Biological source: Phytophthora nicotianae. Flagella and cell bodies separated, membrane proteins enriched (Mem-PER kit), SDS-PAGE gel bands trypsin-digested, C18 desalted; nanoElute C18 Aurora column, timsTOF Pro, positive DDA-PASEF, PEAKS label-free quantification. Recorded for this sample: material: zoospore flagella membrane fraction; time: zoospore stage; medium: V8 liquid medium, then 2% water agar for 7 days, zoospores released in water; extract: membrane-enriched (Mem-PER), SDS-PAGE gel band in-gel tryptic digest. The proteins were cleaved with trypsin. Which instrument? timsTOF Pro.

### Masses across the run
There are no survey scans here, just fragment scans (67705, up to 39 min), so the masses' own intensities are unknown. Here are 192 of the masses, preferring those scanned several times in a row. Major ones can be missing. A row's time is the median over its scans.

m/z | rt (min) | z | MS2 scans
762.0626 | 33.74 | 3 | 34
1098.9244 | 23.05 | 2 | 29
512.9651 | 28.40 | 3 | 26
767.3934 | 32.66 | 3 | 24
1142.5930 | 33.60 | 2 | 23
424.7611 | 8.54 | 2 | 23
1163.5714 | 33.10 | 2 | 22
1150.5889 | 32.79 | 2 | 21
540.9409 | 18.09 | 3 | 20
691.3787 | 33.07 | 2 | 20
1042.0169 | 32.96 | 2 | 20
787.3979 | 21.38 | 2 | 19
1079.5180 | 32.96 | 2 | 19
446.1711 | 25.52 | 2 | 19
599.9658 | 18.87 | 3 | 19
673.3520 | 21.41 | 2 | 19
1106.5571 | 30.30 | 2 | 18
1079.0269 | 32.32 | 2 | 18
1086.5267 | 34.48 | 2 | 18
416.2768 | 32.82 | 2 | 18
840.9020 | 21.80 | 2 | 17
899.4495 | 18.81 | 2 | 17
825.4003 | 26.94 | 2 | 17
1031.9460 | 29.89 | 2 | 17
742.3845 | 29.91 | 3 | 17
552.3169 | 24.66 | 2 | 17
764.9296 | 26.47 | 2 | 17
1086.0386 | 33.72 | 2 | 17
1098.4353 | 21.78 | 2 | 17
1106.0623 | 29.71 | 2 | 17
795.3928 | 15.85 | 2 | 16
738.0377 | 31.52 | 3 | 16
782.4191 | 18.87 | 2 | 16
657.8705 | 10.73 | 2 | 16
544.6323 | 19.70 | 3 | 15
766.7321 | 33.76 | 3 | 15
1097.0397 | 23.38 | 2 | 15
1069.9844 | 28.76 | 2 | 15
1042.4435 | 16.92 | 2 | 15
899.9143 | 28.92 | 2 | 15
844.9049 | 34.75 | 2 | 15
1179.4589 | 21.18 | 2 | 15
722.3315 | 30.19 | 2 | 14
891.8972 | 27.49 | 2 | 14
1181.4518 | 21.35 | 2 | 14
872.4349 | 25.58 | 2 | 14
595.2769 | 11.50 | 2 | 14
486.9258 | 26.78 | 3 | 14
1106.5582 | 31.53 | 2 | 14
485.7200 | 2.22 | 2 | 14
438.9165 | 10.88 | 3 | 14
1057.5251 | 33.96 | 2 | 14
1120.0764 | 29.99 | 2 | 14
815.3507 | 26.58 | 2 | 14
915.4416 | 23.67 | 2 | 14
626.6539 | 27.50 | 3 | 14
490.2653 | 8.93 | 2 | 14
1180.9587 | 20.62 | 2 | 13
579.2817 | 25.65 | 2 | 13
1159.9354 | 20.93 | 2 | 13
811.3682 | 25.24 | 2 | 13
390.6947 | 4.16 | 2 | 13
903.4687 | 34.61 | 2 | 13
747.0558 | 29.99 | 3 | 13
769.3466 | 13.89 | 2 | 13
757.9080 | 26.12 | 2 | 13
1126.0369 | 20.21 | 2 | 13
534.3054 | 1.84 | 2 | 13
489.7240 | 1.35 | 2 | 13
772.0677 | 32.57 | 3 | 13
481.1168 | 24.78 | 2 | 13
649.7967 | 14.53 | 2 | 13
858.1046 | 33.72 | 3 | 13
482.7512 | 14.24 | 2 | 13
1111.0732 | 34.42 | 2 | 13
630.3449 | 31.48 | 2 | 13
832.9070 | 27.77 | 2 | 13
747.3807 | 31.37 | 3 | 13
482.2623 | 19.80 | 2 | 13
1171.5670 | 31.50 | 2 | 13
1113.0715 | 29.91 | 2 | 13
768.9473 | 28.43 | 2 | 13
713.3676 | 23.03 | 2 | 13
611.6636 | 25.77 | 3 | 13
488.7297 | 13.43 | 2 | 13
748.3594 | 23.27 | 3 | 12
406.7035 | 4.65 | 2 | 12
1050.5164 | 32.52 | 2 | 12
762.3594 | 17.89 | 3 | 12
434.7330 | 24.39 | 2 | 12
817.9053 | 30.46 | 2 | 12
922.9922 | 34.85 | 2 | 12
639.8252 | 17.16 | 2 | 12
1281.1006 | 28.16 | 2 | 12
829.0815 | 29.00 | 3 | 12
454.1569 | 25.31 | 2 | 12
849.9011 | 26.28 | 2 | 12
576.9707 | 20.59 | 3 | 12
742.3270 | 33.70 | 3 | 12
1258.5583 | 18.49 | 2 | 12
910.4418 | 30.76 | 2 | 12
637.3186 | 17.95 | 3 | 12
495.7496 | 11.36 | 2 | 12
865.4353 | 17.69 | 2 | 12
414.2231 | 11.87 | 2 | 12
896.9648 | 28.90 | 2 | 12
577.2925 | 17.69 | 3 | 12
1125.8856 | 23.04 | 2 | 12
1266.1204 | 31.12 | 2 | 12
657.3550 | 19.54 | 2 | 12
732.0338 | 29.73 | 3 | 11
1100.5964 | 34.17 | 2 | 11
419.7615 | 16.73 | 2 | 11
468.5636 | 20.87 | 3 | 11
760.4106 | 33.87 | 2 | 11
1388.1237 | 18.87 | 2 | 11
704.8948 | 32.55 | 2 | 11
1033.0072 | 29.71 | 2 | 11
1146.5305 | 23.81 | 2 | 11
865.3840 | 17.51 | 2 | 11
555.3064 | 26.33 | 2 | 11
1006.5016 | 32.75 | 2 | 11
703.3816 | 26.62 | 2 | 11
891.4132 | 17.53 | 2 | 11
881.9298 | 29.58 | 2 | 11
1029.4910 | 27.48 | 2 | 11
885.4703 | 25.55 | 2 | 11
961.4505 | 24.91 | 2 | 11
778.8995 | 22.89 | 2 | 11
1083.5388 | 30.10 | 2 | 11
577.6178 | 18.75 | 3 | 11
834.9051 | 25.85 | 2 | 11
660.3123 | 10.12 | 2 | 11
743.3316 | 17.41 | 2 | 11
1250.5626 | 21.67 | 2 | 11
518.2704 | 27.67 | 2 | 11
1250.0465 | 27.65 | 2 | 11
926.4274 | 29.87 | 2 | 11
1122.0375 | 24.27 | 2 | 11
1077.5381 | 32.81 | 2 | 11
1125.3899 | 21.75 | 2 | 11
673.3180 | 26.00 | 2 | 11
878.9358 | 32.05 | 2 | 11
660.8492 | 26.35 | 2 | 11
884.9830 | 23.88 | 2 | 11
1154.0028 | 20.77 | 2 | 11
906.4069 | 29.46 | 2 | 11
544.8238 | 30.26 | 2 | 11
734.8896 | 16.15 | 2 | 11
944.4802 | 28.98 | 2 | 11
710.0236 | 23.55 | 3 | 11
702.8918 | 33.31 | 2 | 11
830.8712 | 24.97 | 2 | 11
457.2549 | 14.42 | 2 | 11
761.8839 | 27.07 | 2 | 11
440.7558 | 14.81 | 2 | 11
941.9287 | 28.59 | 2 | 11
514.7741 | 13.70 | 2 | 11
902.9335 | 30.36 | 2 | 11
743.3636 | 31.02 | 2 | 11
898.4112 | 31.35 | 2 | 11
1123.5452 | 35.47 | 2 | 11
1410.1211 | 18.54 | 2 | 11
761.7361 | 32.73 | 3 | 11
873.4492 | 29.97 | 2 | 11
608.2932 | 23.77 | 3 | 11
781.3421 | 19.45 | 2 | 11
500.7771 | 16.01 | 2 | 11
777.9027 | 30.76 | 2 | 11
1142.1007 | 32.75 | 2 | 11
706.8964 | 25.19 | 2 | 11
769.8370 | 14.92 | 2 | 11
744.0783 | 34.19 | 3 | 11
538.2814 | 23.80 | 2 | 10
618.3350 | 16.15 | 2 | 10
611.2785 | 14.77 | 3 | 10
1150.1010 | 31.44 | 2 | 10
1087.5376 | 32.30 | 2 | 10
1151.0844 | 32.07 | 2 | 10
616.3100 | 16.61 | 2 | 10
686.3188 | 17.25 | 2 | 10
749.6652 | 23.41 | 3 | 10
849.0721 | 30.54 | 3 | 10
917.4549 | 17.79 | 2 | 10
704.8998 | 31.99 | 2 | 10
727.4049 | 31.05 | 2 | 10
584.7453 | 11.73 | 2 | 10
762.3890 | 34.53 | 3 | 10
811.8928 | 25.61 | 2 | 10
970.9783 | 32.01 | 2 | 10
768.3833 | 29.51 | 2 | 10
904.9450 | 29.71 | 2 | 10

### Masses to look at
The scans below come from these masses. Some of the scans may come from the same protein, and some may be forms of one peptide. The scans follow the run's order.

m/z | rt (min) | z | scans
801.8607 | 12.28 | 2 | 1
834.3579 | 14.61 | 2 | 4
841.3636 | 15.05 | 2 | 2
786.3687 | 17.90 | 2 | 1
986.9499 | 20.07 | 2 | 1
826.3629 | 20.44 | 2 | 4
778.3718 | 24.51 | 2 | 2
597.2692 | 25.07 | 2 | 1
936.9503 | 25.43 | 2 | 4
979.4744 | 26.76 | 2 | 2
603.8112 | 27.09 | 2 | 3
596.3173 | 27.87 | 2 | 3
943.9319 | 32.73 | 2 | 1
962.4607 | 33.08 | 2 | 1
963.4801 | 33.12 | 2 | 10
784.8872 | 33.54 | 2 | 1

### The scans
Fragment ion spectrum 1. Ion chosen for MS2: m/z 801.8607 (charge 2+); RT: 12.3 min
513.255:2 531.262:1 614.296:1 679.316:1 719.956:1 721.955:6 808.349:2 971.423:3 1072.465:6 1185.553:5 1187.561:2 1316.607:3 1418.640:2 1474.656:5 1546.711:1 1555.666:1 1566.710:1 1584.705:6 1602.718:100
Peak annotations: y5 at 679.316; y6 +E at 808.349; y7 +Y at 971.423; y8 +T at 1072.465; y9 +L at 1185.553; y10 +M at 1316.607; y12 +GT at 1474.656; b6 at 531.262; b6-18 at 513.255; b7-18 at 614.296; precursor at 1602.718
Proposed peptides:
1) GAGTMLTYEDKEC[+57.0215]K | secure, 99%
From: Uncharacterized protein (AM587_10004340, A0A0W8CW84)

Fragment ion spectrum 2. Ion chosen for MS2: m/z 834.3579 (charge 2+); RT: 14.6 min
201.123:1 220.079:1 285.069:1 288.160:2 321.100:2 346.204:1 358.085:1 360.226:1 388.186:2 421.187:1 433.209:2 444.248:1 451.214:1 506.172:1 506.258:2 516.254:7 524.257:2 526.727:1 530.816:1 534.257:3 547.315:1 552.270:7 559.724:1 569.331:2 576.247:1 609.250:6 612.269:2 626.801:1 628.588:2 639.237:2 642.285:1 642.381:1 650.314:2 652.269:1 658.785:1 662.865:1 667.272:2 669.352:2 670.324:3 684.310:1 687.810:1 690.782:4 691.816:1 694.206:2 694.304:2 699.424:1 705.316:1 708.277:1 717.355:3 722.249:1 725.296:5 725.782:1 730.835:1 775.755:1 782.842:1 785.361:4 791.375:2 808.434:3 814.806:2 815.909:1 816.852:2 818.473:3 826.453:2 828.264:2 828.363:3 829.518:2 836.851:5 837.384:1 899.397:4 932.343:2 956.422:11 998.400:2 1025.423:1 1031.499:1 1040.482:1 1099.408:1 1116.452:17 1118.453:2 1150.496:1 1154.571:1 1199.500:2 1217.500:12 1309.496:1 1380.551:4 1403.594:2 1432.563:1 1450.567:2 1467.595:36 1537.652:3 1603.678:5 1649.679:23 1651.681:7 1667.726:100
Peak annotations: y4 at 360.226; y6 +YM[+15.9949] at 670.324; y7 +D at 785.361; y8 +N at 899.397; y9 +G at 956.422; y10 +C[+57.0215] at 1116.452; y11 +T at 1217.500; y11^2 at 609.250; y12 +Y at 1380.551; y12^2 at 690.782; y13 +S at 1467.595; b2 +SI at 201.123; b3 +S at 288.160; b4 +Y at 451.214; b5 +T at 552.270; b9 at 998.400; b13 at 1450.567; y10-17 at 1099.408; y11-18 at 1199.500; y12-64^2 at 658.785; y13-64 at 1403.594; y13-18^2 at 725.296; y13-17^2 at 725.782; b4-18 at 433.209; b5-18 at 534.257; b13-18 at 1432.563
Proposed peptides:
1) SISYTC[+57.0215]GNDYM[+15.9949]AAAK | secure, 99%
From: Uncharacterized protein (AM587_10004340, A0A0W8CW84)

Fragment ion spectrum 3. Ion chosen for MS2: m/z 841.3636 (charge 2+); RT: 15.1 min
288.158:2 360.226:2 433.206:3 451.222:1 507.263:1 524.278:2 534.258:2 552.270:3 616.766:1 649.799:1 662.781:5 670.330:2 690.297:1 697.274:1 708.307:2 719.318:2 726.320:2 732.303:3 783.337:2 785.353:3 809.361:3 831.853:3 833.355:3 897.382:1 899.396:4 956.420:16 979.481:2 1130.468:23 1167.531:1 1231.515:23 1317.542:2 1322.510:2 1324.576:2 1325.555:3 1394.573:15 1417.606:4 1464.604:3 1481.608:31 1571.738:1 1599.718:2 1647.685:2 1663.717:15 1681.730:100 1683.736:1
Compared with scan 2, the neutral mass is about 14.01 Da heavier. Shared peaks include that scan's b3, b4, b5, y4, y6, y7, y8 and y9. Shifted by that mass: scan 2's y10 to 1130.468, y11 to 1231.515, y12 to 1394.573, y13 to 1481.608.
Peak annotations: y4 at 360.226; y5 +M[+15.9949] at 507.263; y6 +Y at 670.330; y7 +D at 785.353; y8 +N at 899.396; y9 +G at 956.420; y10 +C[+71.0371] at 1130.468; y11 +T at 1231.515; y12 +Y at 1394.573; y13 +S at 1481.608; b3 +SIS at 288.158; b4 +Y at 451.222; b5 +T at 552.270; b6 +C[+71.0371] at 726.320; b7 +G at 783.337; b8 +N at 897.382; b11 +DYM[+15.9949] at 1322.510; y13-64 at 1417.606; y13-18^2 at 732.303; b4-18 at 433.206; b5-18 at 534.258; b6-18 at 708.307; a5 at 524.278; precursor at 1681.730
Proposed peptides:
1) SISYTC[+71.0371]GNDYM[+15.9949]AAAK | probable, 90%
From: Uncharacterized protein (AM587_10004340, A0A0W8CW84)

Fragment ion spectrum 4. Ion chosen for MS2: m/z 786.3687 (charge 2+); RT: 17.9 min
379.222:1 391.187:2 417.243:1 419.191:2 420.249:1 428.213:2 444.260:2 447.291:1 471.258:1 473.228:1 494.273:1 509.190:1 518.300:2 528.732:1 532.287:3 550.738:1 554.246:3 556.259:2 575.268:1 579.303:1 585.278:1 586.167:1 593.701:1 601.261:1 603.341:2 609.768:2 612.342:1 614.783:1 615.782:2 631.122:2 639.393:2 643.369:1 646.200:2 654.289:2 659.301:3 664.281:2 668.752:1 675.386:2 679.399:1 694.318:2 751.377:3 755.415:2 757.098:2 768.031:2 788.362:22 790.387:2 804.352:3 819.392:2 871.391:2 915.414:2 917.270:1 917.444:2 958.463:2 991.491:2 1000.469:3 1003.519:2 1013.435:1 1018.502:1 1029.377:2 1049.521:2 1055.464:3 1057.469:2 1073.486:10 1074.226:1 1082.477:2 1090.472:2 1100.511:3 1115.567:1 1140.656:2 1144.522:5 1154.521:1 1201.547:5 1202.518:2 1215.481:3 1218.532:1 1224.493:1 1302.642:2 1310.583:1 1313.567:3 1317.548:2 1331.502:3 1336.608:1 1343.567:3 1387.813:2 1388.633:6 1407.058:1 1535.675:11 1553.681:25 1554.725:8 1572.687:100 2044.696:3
Peak annotations: y3 +EDK at 391.187; y4 +Y at 554.246; y7 +M[+15.9949]LT at 915.414; y9 +GT at 1073.486; y10 +A at 1144.522; y11 +G at 1201.547; y13^2 +AD at 694.318; b5 at 428.213; b9 at 804.352; b10 +L at 917.444; b11 +T at 1018.502; b13 +YE at 1310.583; y9-18 at 1055.464; y9-17^2 at 528.732; b11-18 at 1000.469
Proposed peptides:
1) LAADGAGTM[+15.9949]LTYEDK | probable, 90%
From: Uncharacterized protein (AM587_10004340, A0A0W8CW84)

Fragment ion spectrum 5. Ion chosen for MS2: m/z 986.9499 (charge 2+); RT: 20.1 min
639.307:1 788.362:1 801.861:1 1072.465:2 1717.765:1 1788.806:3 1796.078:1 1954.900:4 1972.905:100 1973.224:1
Peak annotations: y8 at 1072.465; y14^2 at 801.861; y15 +D at 1717.765; y16 +A at 1788.806; b9 at 788.362; b8-18 at 639.307; precursor at 1972.905
Proposed peptides:
1) LAADGAGTMLTYEDKEC[+57.0215]K | probable, 90%
From: Uncharacterized protein (AM587_10004340, A0A0W8CW84)

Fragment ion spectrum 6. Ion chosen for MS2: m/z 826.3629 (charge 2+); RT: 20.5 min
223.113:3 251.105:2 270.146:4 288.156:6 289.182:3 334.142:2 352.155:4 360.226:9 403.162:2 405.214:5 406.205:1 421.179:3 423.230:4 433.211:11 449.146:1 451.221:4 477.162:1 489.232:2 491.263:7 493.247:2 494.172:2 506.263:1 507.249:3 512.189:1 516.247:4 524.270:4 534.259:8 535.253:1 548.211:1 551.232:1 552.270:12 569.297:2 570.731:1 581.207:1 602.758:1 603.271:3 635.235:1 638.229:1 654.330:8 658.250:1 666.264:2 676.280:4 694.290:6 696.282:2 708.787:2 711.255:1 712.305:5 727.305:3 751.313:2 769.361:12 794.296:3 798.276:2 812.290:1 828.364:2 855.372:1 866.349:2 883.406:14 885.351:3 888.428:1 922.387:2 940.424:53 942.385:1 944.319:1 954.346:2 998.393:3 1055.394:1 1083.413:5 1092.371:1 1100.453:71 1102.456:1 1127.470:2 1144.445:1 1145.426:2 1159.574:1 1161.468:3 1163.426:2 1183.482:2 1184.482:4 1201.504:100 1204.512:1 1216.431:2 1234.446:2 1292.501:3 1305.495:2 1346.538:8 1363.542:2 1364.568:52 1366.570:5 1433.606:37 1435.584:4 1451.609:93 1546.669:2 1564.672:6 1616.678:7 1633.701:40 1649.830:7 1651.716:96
Against scan 2, the neutral mass is about 15.99 Da lighter. The peaks in common include that scan's b3, b4, b5, b9 and y4. Moved by the same mass: scan 2's y6 to 654.330, y7 to 769.361, y8 to 883.406, y9 to 940.424, y10 to 1100.453.
Peak annotations: y4 at 360.226; y5 +M at 491.263; y6 +Y at 654.330; y7 +D at 769.361; y8 +N at 883.406; y9 +G at 940.424; y10 +C[+57.0215] at 1100.453; y11 +T at 1201.504; y12 +Y at 1364.568; y13 +S at 1451.609; y14 +I at 1564.672; b3 +SIS at 288.156; b4 +Y at 451.221; b5 +T at 552.270; b6 +C[+57.0215] at 712.305; b9 +GND at 998.393; b10 +Y at 1161.468; b11 +M at 1292.501; b12 +A at 1363.542; y10-17 at 1083.413; y11-18 at 1183.482; y11-17 at 1184.482; y12-18 at 1346.538; y13-18 at 1433.606; y14-18 at 1546.669; b3-18 at 270.146; b4-18 at 433.211; b5-18 at 534.259; b6-18 at 694.290; b7-18 at 751.313; b8-17 at 866.349; b10-17 at 1144.445; precursor at 1651.716; int. SY at 251.105; int. SYT-18 at 334.142; int. SYT at 352.155
Proposed peptides:
1) SISYTC[+57.0215]GNDYMAAAK | secure, 99%
From: Uncharacterized protein (AM587_10004340, A0A0W8CW84)

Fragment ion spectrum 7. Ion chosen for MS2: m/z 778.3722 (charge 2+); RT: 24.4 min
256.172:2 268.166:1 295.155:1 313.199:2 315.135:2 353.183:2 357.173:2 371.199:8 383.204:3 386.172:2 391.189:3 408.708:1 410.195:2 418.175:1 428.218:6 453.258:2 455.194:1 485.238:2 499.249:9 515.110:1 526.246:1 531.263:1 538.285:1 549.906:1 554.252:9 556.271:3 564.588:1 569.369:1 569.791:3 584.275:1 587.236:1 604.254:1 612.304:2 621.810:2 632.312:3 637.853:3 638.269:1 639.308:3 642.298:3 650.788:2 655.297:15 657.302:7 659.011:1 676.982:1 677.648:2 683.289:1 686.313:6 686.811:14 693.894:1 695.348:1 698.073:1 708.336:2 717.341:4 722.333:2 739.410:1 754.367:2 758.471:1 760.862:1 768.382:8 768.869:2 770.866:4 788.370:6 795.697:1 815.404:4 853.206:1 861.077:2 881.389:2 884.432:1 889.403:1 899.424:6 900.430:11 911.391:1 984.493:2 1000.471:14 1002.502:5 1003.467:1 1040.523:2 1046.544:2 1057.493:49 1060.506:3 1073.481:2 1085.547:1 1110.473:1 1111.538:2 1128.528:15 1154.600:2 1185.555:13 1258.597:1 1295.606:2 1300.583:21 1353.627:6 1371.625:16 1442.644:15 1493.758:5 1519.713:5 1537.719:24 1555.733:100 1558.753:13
Against scan 4, this peptide measures about 15.99 Da lighter. Recurring here: scan 4's b5, y3 and y4. Shifted by that mass: that scan's b9 to 788.370, b11 to 1002.502, y7 to 899.424, y9 to 1057.493, y10 to 1128.528.
Peak annotations: y3 +EDK at 391.189; y4 +Y at 554.252; y5 +T at 655.297; y6 +L at 768.382; y7 +M at 899.424; y8 +T at 1000.471; y9 +G at 1057.493; y10 +A at 1128.528; y11 +G at 1185.555; y12 +D at 1300.583; y12^2 at 650.788; y13 +A at 1371.625; y13^2 at 686.313; y14 +A at 1442.644; b3 +LAA at 256.172; b4 +D at 371.199; b5 +G at 428.218; b6 +A at 499.249; b7 +G at 556.271; b9 +TM at 788.370; b11 +LT at 1002.502; y5-17 at 638.269; y11-18^2 at 584.275; y13-18 at 1353.627; b4-18 at 353.183; b8-18 at 639.308; b11-18 at 984.493; precursor at 1555.733
Proposed peptides:
1) LAADGAGTMLTYEDK | secure, 99%
From: Uncharacterized protein (AM587_10004340, A0A0W8CW84)

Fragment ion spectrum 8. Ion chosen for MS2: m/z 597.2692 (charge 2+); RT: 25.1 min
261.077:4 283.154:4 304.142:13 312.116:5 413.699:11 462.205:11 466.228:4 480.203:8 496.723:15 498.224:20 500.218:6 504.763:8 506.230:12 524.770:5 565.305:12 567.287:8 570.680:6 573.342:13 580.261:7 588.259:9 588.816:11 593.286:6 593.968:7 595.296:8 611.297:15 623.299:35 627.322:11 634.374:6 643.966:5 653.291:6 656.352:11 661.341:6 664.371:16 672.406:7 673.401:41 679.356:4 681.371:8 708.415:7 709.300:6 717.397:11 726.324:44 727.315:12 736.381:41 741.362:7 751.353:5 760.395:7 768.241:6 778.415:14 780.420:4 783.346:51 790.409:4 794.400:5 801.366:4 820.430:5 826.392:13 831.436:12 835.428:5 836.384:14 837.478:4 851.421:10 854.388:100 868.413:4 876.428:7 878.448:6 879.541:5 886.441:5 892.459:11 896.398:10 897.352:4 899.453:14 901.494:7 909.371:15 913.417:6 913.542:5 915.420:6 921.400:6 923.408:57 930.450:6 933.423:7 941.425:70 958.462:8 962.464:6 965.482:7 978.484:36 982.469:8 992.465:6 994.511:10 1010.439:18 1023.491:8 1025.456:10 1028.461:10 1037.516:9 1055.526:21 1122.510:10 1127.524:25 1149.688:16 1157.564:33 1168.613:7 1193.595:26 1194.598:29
Peak annotations: b5 at 611.297; b6 +D at 726.324; b7 +G at 783.346; b8 +A at 854.388; b9 +S at 941.425; b10 +S at 1028.461; b4-18 at 480.203; b5-18 at 593.286; b8-18 at 836.384; b9-18 at 923.408; b9-18^2 at 462.205; b10-18 at 1010.439; a8 at 826.392; a9 at 913.417; precursor-18^2 at 588.259
Proposed peptides:
1) C[+57.0215]HLSIDGASSF | secure, 99%
From: Uncharacterized protein (AM587_10004340, A0A0W8CW84)

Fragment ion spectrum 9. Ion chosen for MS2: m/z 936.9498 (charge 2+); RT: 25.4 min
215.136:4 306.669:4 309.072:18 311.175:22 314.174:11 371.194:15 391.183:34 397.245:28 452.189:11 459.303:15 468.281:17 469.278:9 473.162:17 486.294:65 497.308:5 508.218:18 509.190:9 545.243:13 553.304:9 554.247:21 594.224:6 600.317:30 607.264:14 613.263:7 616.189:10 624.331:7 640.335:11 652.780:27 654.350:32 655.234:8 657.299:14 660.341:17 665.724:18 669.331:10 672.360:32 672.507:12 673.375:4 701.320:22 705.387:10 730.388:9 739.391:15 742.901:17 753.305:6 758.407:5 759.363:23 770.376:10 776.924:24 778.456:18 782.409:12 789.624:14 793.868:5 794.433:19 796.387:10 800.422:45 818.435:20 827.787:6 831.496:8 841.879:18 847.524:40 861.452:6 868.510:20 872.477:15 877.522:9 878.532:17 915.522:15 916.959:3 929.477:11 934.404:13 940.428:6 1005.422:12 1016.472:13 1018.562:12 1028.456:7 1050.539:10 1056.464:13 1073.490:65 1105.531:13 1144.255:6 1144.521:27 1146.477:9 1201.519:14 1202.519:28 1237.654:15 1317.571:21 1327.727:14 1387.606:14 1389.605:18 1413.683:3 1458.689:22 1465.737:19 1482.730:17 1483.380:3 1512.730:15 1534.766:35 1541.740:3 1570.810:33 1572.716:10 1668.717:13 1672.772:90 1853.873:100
Compared with scan 4, this peptide measures about 301.16 Da heavier. The peaks in common include that scan's y3, y4, y9 and y10. Shifted by that mass: that scan's b9 to 1105.531 (b12 here).
Peak annotations: y3 +EDK at 391.183; y4 +Y at 554.247; y8 at 1016.472; y9 +G at 1073.490; y10 +A at 1144.521; y11 +G at 1201.519; y13 +AD at 1387.606; y16 +TLA at 1672.772; b5 at 486.294; b7 +AD at 672.360; b9 +GA at 800.422; b12 +GTM[+15.9949] at 1105.531; b15 +LTY at 1482.730; y9-17 at 1056.464; b4-18 at 397.245; b5-18 at 468.281; b7-18 at 654.350; b9-18 at 782.409; int. LAAD at 371.194; int. TYED at 509.190
Proposed peptides:
1) TVTLAADGAGTM[+15.9949]LTYEDK | secure, 99%
From: Uncharacterized protein (AM587_10004340, A0A0W8CW84)

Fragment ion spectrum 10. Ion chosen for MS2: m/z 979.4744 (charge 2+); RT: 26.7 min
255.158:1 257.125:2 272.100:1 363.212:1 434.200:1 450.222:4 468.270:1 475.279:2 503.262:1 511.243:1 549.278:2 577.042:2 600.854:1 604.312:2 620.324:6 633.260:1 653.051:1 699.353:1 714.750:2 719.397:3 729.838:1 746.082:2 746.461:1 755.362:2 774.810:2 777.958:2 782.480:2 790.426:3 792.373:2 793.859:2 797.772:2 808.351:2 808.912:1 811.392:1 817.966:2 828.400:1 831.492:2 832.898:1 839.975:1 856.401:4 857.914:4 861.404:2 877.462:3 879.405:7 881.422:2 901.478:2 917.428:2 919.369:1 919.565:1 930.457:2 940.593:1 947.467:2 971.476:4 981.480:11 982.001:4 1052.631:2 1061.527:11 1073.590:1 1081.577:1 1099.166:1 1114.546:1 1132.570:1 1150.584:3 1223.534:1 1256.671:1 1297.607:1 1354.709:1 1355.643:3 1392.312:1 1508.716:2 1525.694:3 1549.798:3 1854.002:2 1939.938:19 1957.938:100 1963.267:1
Peak annotations: y4 at 450.222; y5 +V at 549.278; y6 +A at 620.324; y7 +V at 719.397; y8 +A at 790.426; y9 +S at 877.462; y11 +AW[+15.9949] at 1150.584; y12 +M[+15.9949] at 1297.607; y16^2 at 792.373; y18^2 +GA at 856.401; b6 at 503.262; b7 +T at 604.312; b9 +GM[+15.9949] at 808.351; b10 +A at 879.405; b16 at 1508.716; y10-18 at 1061.527; y11-18 at 1132.570; y15-17^2 at 755.362; b10-18 at 861.404; precursor-64^2 at 947.467; precursor at 1957.938; int. GAGA at 257.125
Proposed peptides:
1) VFGAGATGM[+15.9949]AW[+15.9949]SAVAVSESK | probable, 90%
From: Uncharacterized protein (AM587_10004340, A0A0W8CW84)

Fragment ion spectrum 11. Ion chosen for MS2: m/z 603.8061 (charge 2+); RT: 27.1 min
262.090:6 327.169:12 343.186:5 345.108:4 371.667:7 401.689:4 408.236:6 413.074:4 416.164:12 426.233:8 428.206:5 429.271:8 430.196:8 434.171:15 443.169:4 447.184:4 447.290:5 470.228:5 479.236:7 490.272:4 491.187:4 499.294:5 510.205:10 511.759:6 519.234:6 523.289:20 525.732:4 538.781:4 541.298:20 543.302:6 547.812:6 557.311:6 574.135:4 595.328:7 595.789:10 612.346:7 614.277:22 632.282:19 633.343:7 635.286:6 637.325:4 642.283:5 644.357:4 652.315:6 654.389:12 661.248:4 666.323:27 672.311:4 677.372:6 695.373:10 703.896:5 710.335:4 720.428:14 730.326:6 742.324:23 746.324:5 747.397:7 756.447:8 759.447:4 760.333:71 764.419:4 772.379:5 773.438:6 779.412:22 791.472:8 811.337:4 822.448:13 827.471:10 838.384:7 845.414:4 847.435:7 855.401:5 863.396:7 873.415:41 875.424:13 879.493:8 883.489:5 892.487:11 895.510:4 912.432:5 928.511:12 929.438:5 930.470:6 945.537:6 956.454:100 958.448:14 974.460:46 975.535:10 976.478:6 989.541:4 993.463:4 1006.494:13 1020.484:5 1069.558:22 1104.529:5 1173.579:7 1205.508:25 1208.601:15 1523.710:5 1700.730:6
Peak annotations: y4 at 447.290; y7 +PTQ at 773.438; y9 +TA at 945.537; b2 +TC[+57.0215] at 262.090; b4 +TA at 434.171; b6 +PT at 632.282; b7 +Q at 760.333; b8 +I at 873.415; b9 +T at 974.460; y4-18 at 429.271; y9-17 at 928.511; b4-18 at 416.164; b7-18 at 742.324; b8-18 at 855.401; b9-18 at 956.454; int. PTQ at 327.169; int. PTQIT at 541.298; int. PTQITL at 654.389
Proposed peptides:
1) TC[+57.0215]TAPTQITLT | secure, 99%
From: Uncharacterized protein (AM587_10004340, A0A0W8CW84)

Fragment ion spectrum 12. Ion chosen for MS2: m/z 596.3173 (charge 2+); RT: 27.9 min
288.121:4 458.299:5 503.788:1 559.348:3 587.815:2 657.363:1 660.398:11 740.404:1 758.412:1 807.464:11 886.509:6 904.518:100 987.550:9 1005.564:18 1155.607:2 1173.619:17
Peak annotations: y4 at 458.299; y5 +T at 559.348; y6 +T at 660.398; y7 +F at 807.464; y8 +P at 904.518; y9 +T at 1005.564; b3 +DAT at 288.121; y8-18 at 886.509; y9-18 at 987.550; int. PFTTPL at 657.363
Proposed peptides:
1) DATPFTTPLTK | secure, 99%
From: Uncharacterized protein (AM587_10004340, A0A0W8CW84)

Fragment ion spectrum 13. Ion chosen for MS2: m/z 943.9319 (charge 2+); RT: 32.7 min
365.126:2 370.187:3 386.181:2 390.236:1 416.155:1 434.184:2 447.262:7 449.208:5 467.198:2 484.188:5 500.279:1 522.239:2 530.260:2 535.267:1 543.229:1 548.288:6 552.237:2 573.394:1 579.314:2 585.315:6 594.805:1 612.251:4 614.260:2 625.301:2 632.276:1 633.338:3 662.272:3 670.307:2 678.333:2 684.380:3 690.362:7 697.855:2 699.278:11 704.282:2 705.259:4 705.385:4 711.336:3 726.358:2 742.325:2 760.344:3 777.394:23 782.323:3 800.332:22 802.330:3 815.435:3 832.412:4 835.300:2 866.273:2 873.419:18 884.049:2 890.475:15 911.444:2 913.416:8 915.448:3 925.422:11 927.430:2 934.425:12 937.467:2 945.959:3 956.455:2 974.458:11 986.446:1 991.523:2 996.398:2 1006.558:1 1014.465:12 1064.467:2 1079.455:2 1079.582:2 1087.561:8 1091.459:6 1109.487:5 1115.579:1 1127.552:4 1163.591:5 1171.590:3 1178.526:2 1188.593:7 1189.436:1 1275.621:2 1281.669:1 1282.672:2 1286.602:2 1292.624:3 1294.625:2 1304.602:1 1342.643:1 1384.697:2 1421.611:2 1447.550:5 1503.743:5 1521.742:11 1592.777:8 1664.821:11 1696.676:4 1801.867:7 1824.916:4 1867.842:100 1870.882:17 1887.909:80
Compared with scan 11, the neutral mass is about 680.25 Da heavier. Recurring here: scan 11's b6, b7, b8 and b9. Moved by the same mass: scan 11's y4 to 1127.552 (y10 here).
Peak annotations: y4 at 484.188; y5 +Q at 612.251; y6 +S at 699.278; y7 +T at 800.332; y8 +L at 913.416; y9 +T at 1014.465; y10 +I at 1127.552; b6 at 632.276; b7 +Q at 760.344; b8 +I at 873.419; b9 +T at 974.458; b10 +L at 1087.561; b11 +T at 1188.593; b12 +S at 1275.621; y7-18 at 782.323; b4-18 at 416.155; b6-18 at 614.260; b7-18 at 742.325; b9-18 at 956.455; b11-17 at 1171.590
Proposed peptides:
1) TC[+57.0215]TAPTQITLTSQFSC[+57.0215]A | secure, 99%
From: Uncharacterized protein (AM587_10004340, A0A0W8CW84)

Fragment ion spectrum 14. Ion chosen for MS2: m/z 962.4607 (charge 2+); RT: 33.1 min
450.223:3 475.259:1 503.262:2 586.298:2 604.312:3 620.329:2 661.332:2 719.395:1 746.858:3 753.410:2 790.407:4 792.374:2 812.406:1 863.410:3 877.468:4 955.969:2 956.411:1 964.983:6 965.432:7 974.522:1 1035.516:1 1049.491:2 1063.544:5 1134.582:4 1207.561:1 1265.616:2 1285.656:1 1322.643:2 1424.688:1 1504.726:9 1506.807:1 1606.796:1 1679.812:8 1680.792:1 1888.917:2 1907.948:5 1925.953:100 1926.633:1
Peak annotations: y4 at 450.223; y6 +AV at 620.329; y7 +V at 719.395; y9 +SA at 877.468; y10 +W at 1063.544; y11 +A at 1134.582; y15^2 at 746.858; b6 at 503.262; b7 +T[-18.0106] at 586.298
Proposed peptides:
1) VFGAGAT[-18.0106]GM[+15.9949]AWSAVAVSESK | outside chance, 30%
2) something unlisted | favoured, 70%
From: Uncharacterized protein (AM587_10004340, A0A0W8CW84), if the peptide is right

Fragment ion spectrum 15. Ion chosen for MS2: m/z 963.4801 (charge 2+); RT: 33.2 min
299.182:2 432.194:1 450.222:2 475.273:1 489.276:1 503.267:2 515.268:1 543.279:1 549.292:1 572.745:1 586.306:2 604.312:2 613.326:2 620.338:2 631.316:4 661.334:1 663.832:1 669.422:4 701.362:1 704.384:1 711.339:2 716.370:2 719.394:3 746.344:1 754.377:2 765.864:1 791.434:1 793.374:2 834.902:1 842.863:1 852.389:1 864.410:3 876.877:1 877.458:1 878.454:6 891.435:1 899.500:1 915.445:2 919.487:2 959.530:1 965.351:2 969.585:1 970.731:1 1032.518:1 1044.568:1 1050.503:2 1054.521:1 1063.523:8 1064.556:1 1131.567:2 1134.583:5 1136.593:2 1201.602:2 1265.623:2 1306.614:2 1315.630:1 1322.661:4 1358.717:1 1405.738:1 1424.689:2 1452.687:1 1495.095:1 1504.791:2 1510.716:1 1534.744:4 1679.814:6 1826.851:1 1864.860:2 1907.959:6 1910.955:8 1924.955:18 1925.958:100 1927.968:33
Compared with scan 10, the neutral mass is about 31.99 Da lighter. Shared peaks include scan 10's b6, b7, y4, y5, y7 and y9. Moved by the same mass: scan 10's y12 to 1265.623.
Peak annotations: y4 at 450.222; y5 +V at 549.292; y7 +VA at 719.394; y9 +SA at 877.458; y11 +AW at 1134.583; y12 +M at 1265.623; y13 +G at 1322.661; y18 at 1679.814; y19 +F at 1826.851; b6 at 503.267; b7 +T at 604.312; b8 +G at 661.334; b14 at 1306.614; y16-17 at 1534.744; b7-18 at 586.306; precursor at 1925.958
Proposed peptides:
1) VFGAGATGMAWSAVAVSESK | secure, 99%
From: Uncharacterized protein (AM587_10004340, A0A0W8CW84)

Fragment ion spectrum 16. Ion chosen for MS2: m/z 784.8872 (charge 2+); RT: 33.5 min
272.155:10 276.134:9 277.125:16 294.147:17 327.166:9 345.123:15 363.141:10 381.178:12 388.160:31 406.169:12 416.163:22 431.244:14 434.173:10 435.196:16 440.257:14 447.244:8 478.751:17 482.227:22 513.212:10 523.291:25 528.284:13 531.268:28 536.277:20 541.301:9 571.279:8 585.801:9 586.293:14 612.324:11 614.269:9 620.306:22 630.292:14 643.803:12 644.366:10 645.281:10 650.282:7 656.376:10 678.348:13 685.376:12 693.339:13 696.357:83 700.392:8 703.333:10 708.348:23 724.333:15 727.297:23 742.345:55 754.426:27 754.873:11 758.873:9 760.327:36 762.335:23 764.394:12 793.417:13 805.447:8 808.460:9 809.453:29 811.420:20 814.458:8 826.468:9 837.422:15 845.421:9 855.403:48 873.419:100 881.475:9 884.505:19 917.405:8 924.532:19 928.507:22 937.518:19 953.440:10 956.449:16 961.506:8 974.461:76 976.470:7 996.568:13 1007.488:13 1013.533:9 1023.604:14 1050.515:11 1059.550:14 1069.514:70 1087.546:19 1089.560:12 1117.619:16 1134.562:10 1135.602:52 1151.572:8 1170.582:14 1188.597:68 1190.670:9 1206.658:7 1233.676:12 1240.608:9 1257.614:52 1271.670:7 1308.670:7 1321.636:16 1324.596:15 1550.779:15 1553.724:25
Relative to scan 13, this peptide measures about 318.09 Da lighter. The peaks in common include scan 13's b7, b8, b9, b10 and b11. Moved by the same mass: that scan's y6 to 381.178 (y3 here), y10 to 809.453 (y7 here).
Peak annotations: y2 +QF at 294.147; y3 +S at 381.178; y4 +T at 482.227; y6 +TL at 696.357; y7 +I at 809.453; y10 +PTQ at 1135.602; y11 +A at 1206.658; b4 at 434.173; b7 +PTQ at 760.327; b8 +I at 873.419; b9 +T at 974.461; b10 +L at 1087.546; b11 +T at 1188.597; y2-18 at 276.134; y6-18 at 678.348; b3-18 at 345.123; b4-18 at 416.163; b5-18 at 513.212; b6-18 at 614.269; b8-18 at 855.403; b9-18 at 956.449; b11-18 at 1170.582; b12-18 at 1257.614; a8 at 845.421; a10 at 1059.550; int. PTQ at 327.166; int. PTQIT at 541.301
Proposed peptides:
1) TC[+57.0215]TAPTQITLTSQF | secure, 99%
From: Uncharacterized protein (AM587_10004340, A0A0W8CW84)

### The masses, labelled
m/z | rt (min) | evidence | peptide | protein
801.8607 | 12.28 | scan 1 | GAGTMLTYEDKEC[+57.0215]K | Uncharacterized protein (A0A0W8CW84)
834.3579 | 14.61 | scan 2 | SISYTC[+57.0215]GNDYM[+15.9949]AAAK | Uncharacterized protein (A0A0W8CW84)
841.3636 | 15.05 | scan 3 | SISYTC[+71.0371]GNDYM[+15.9949]AAAK | Uncharacterized protein (A0A0W8CW84)
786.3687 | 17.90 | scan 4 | LAADGAGTM[+15.9949]LTYEDK | Uncharacterized protein (A0A0W8CW84)
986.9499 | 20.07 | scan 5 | LAADGAGTMLTYEDKEC[+57.0215]K | Uncharacterized protein (A0A0W8CW84)
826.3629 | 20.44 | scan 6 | SISYTC[+57.0215]GNDYMAAAK | Uncharacterized protein (A0A0W8CW84)
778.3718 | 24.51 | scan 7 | LAADGAGTMLTYEDK | Uncharacterized protein (A0A0W8CW84)
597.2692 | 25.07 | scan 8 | C[+57.0215]HLSIDGASSF | Uncharacterized protein (A0A0W8CW84)
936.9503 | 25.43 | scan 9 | TVTLAADGAGTM[+15.9949]LTYEDK | Uncharacterized protein (A0A0W8CW84)
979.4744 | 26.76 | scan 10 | VFGAGATGM[+15.9949]AW[+15.9949]SAVAVSESK | Uncharacterized protein (A0A0W8CW84)
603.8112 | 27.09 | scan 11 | TC[+57.0215]TAPTQITLT | Uncharacterized protein (A0A0W8CW84)
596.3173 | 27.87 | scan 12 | DATPFTTPLTK | Uncharacterized protein (A0A0W8CW84)
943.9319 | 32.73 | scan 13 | TC[+57.0215]TAPTQITLTSQFSC[+57.0215]A | Uncharacterized protein (A0A0W8CW84)
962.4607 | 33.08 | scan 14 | VFGAGAT[-18.0106]GM[+15.9949]AWSAVAVSESK (only a guess) | Uncharacterized protein (A0A0W8CW84), if the peptide is right
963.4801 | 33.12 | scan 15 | VFGAGATGMAWSAVAVSESK | Uncharacterized protein (A0A0W8CW84)
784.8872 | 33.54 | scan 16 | TC[+57.0215]TAPTQITLTSQF | Uncharacterized protein (A0A0W8CW84)

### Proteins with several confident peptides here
- Scans 1, 2, 3, 4, 5, 6, 7, 8, 9, 10, 11, 12, 13, 15 and 16: 11 peptides of Uncharacterized protein (AM587_10004340, A0A0W8CW84). These scans cover residues 2782-2818, 2829-2843 and 2879-2921 of its 3014 residues. Scan 14 may belong here too.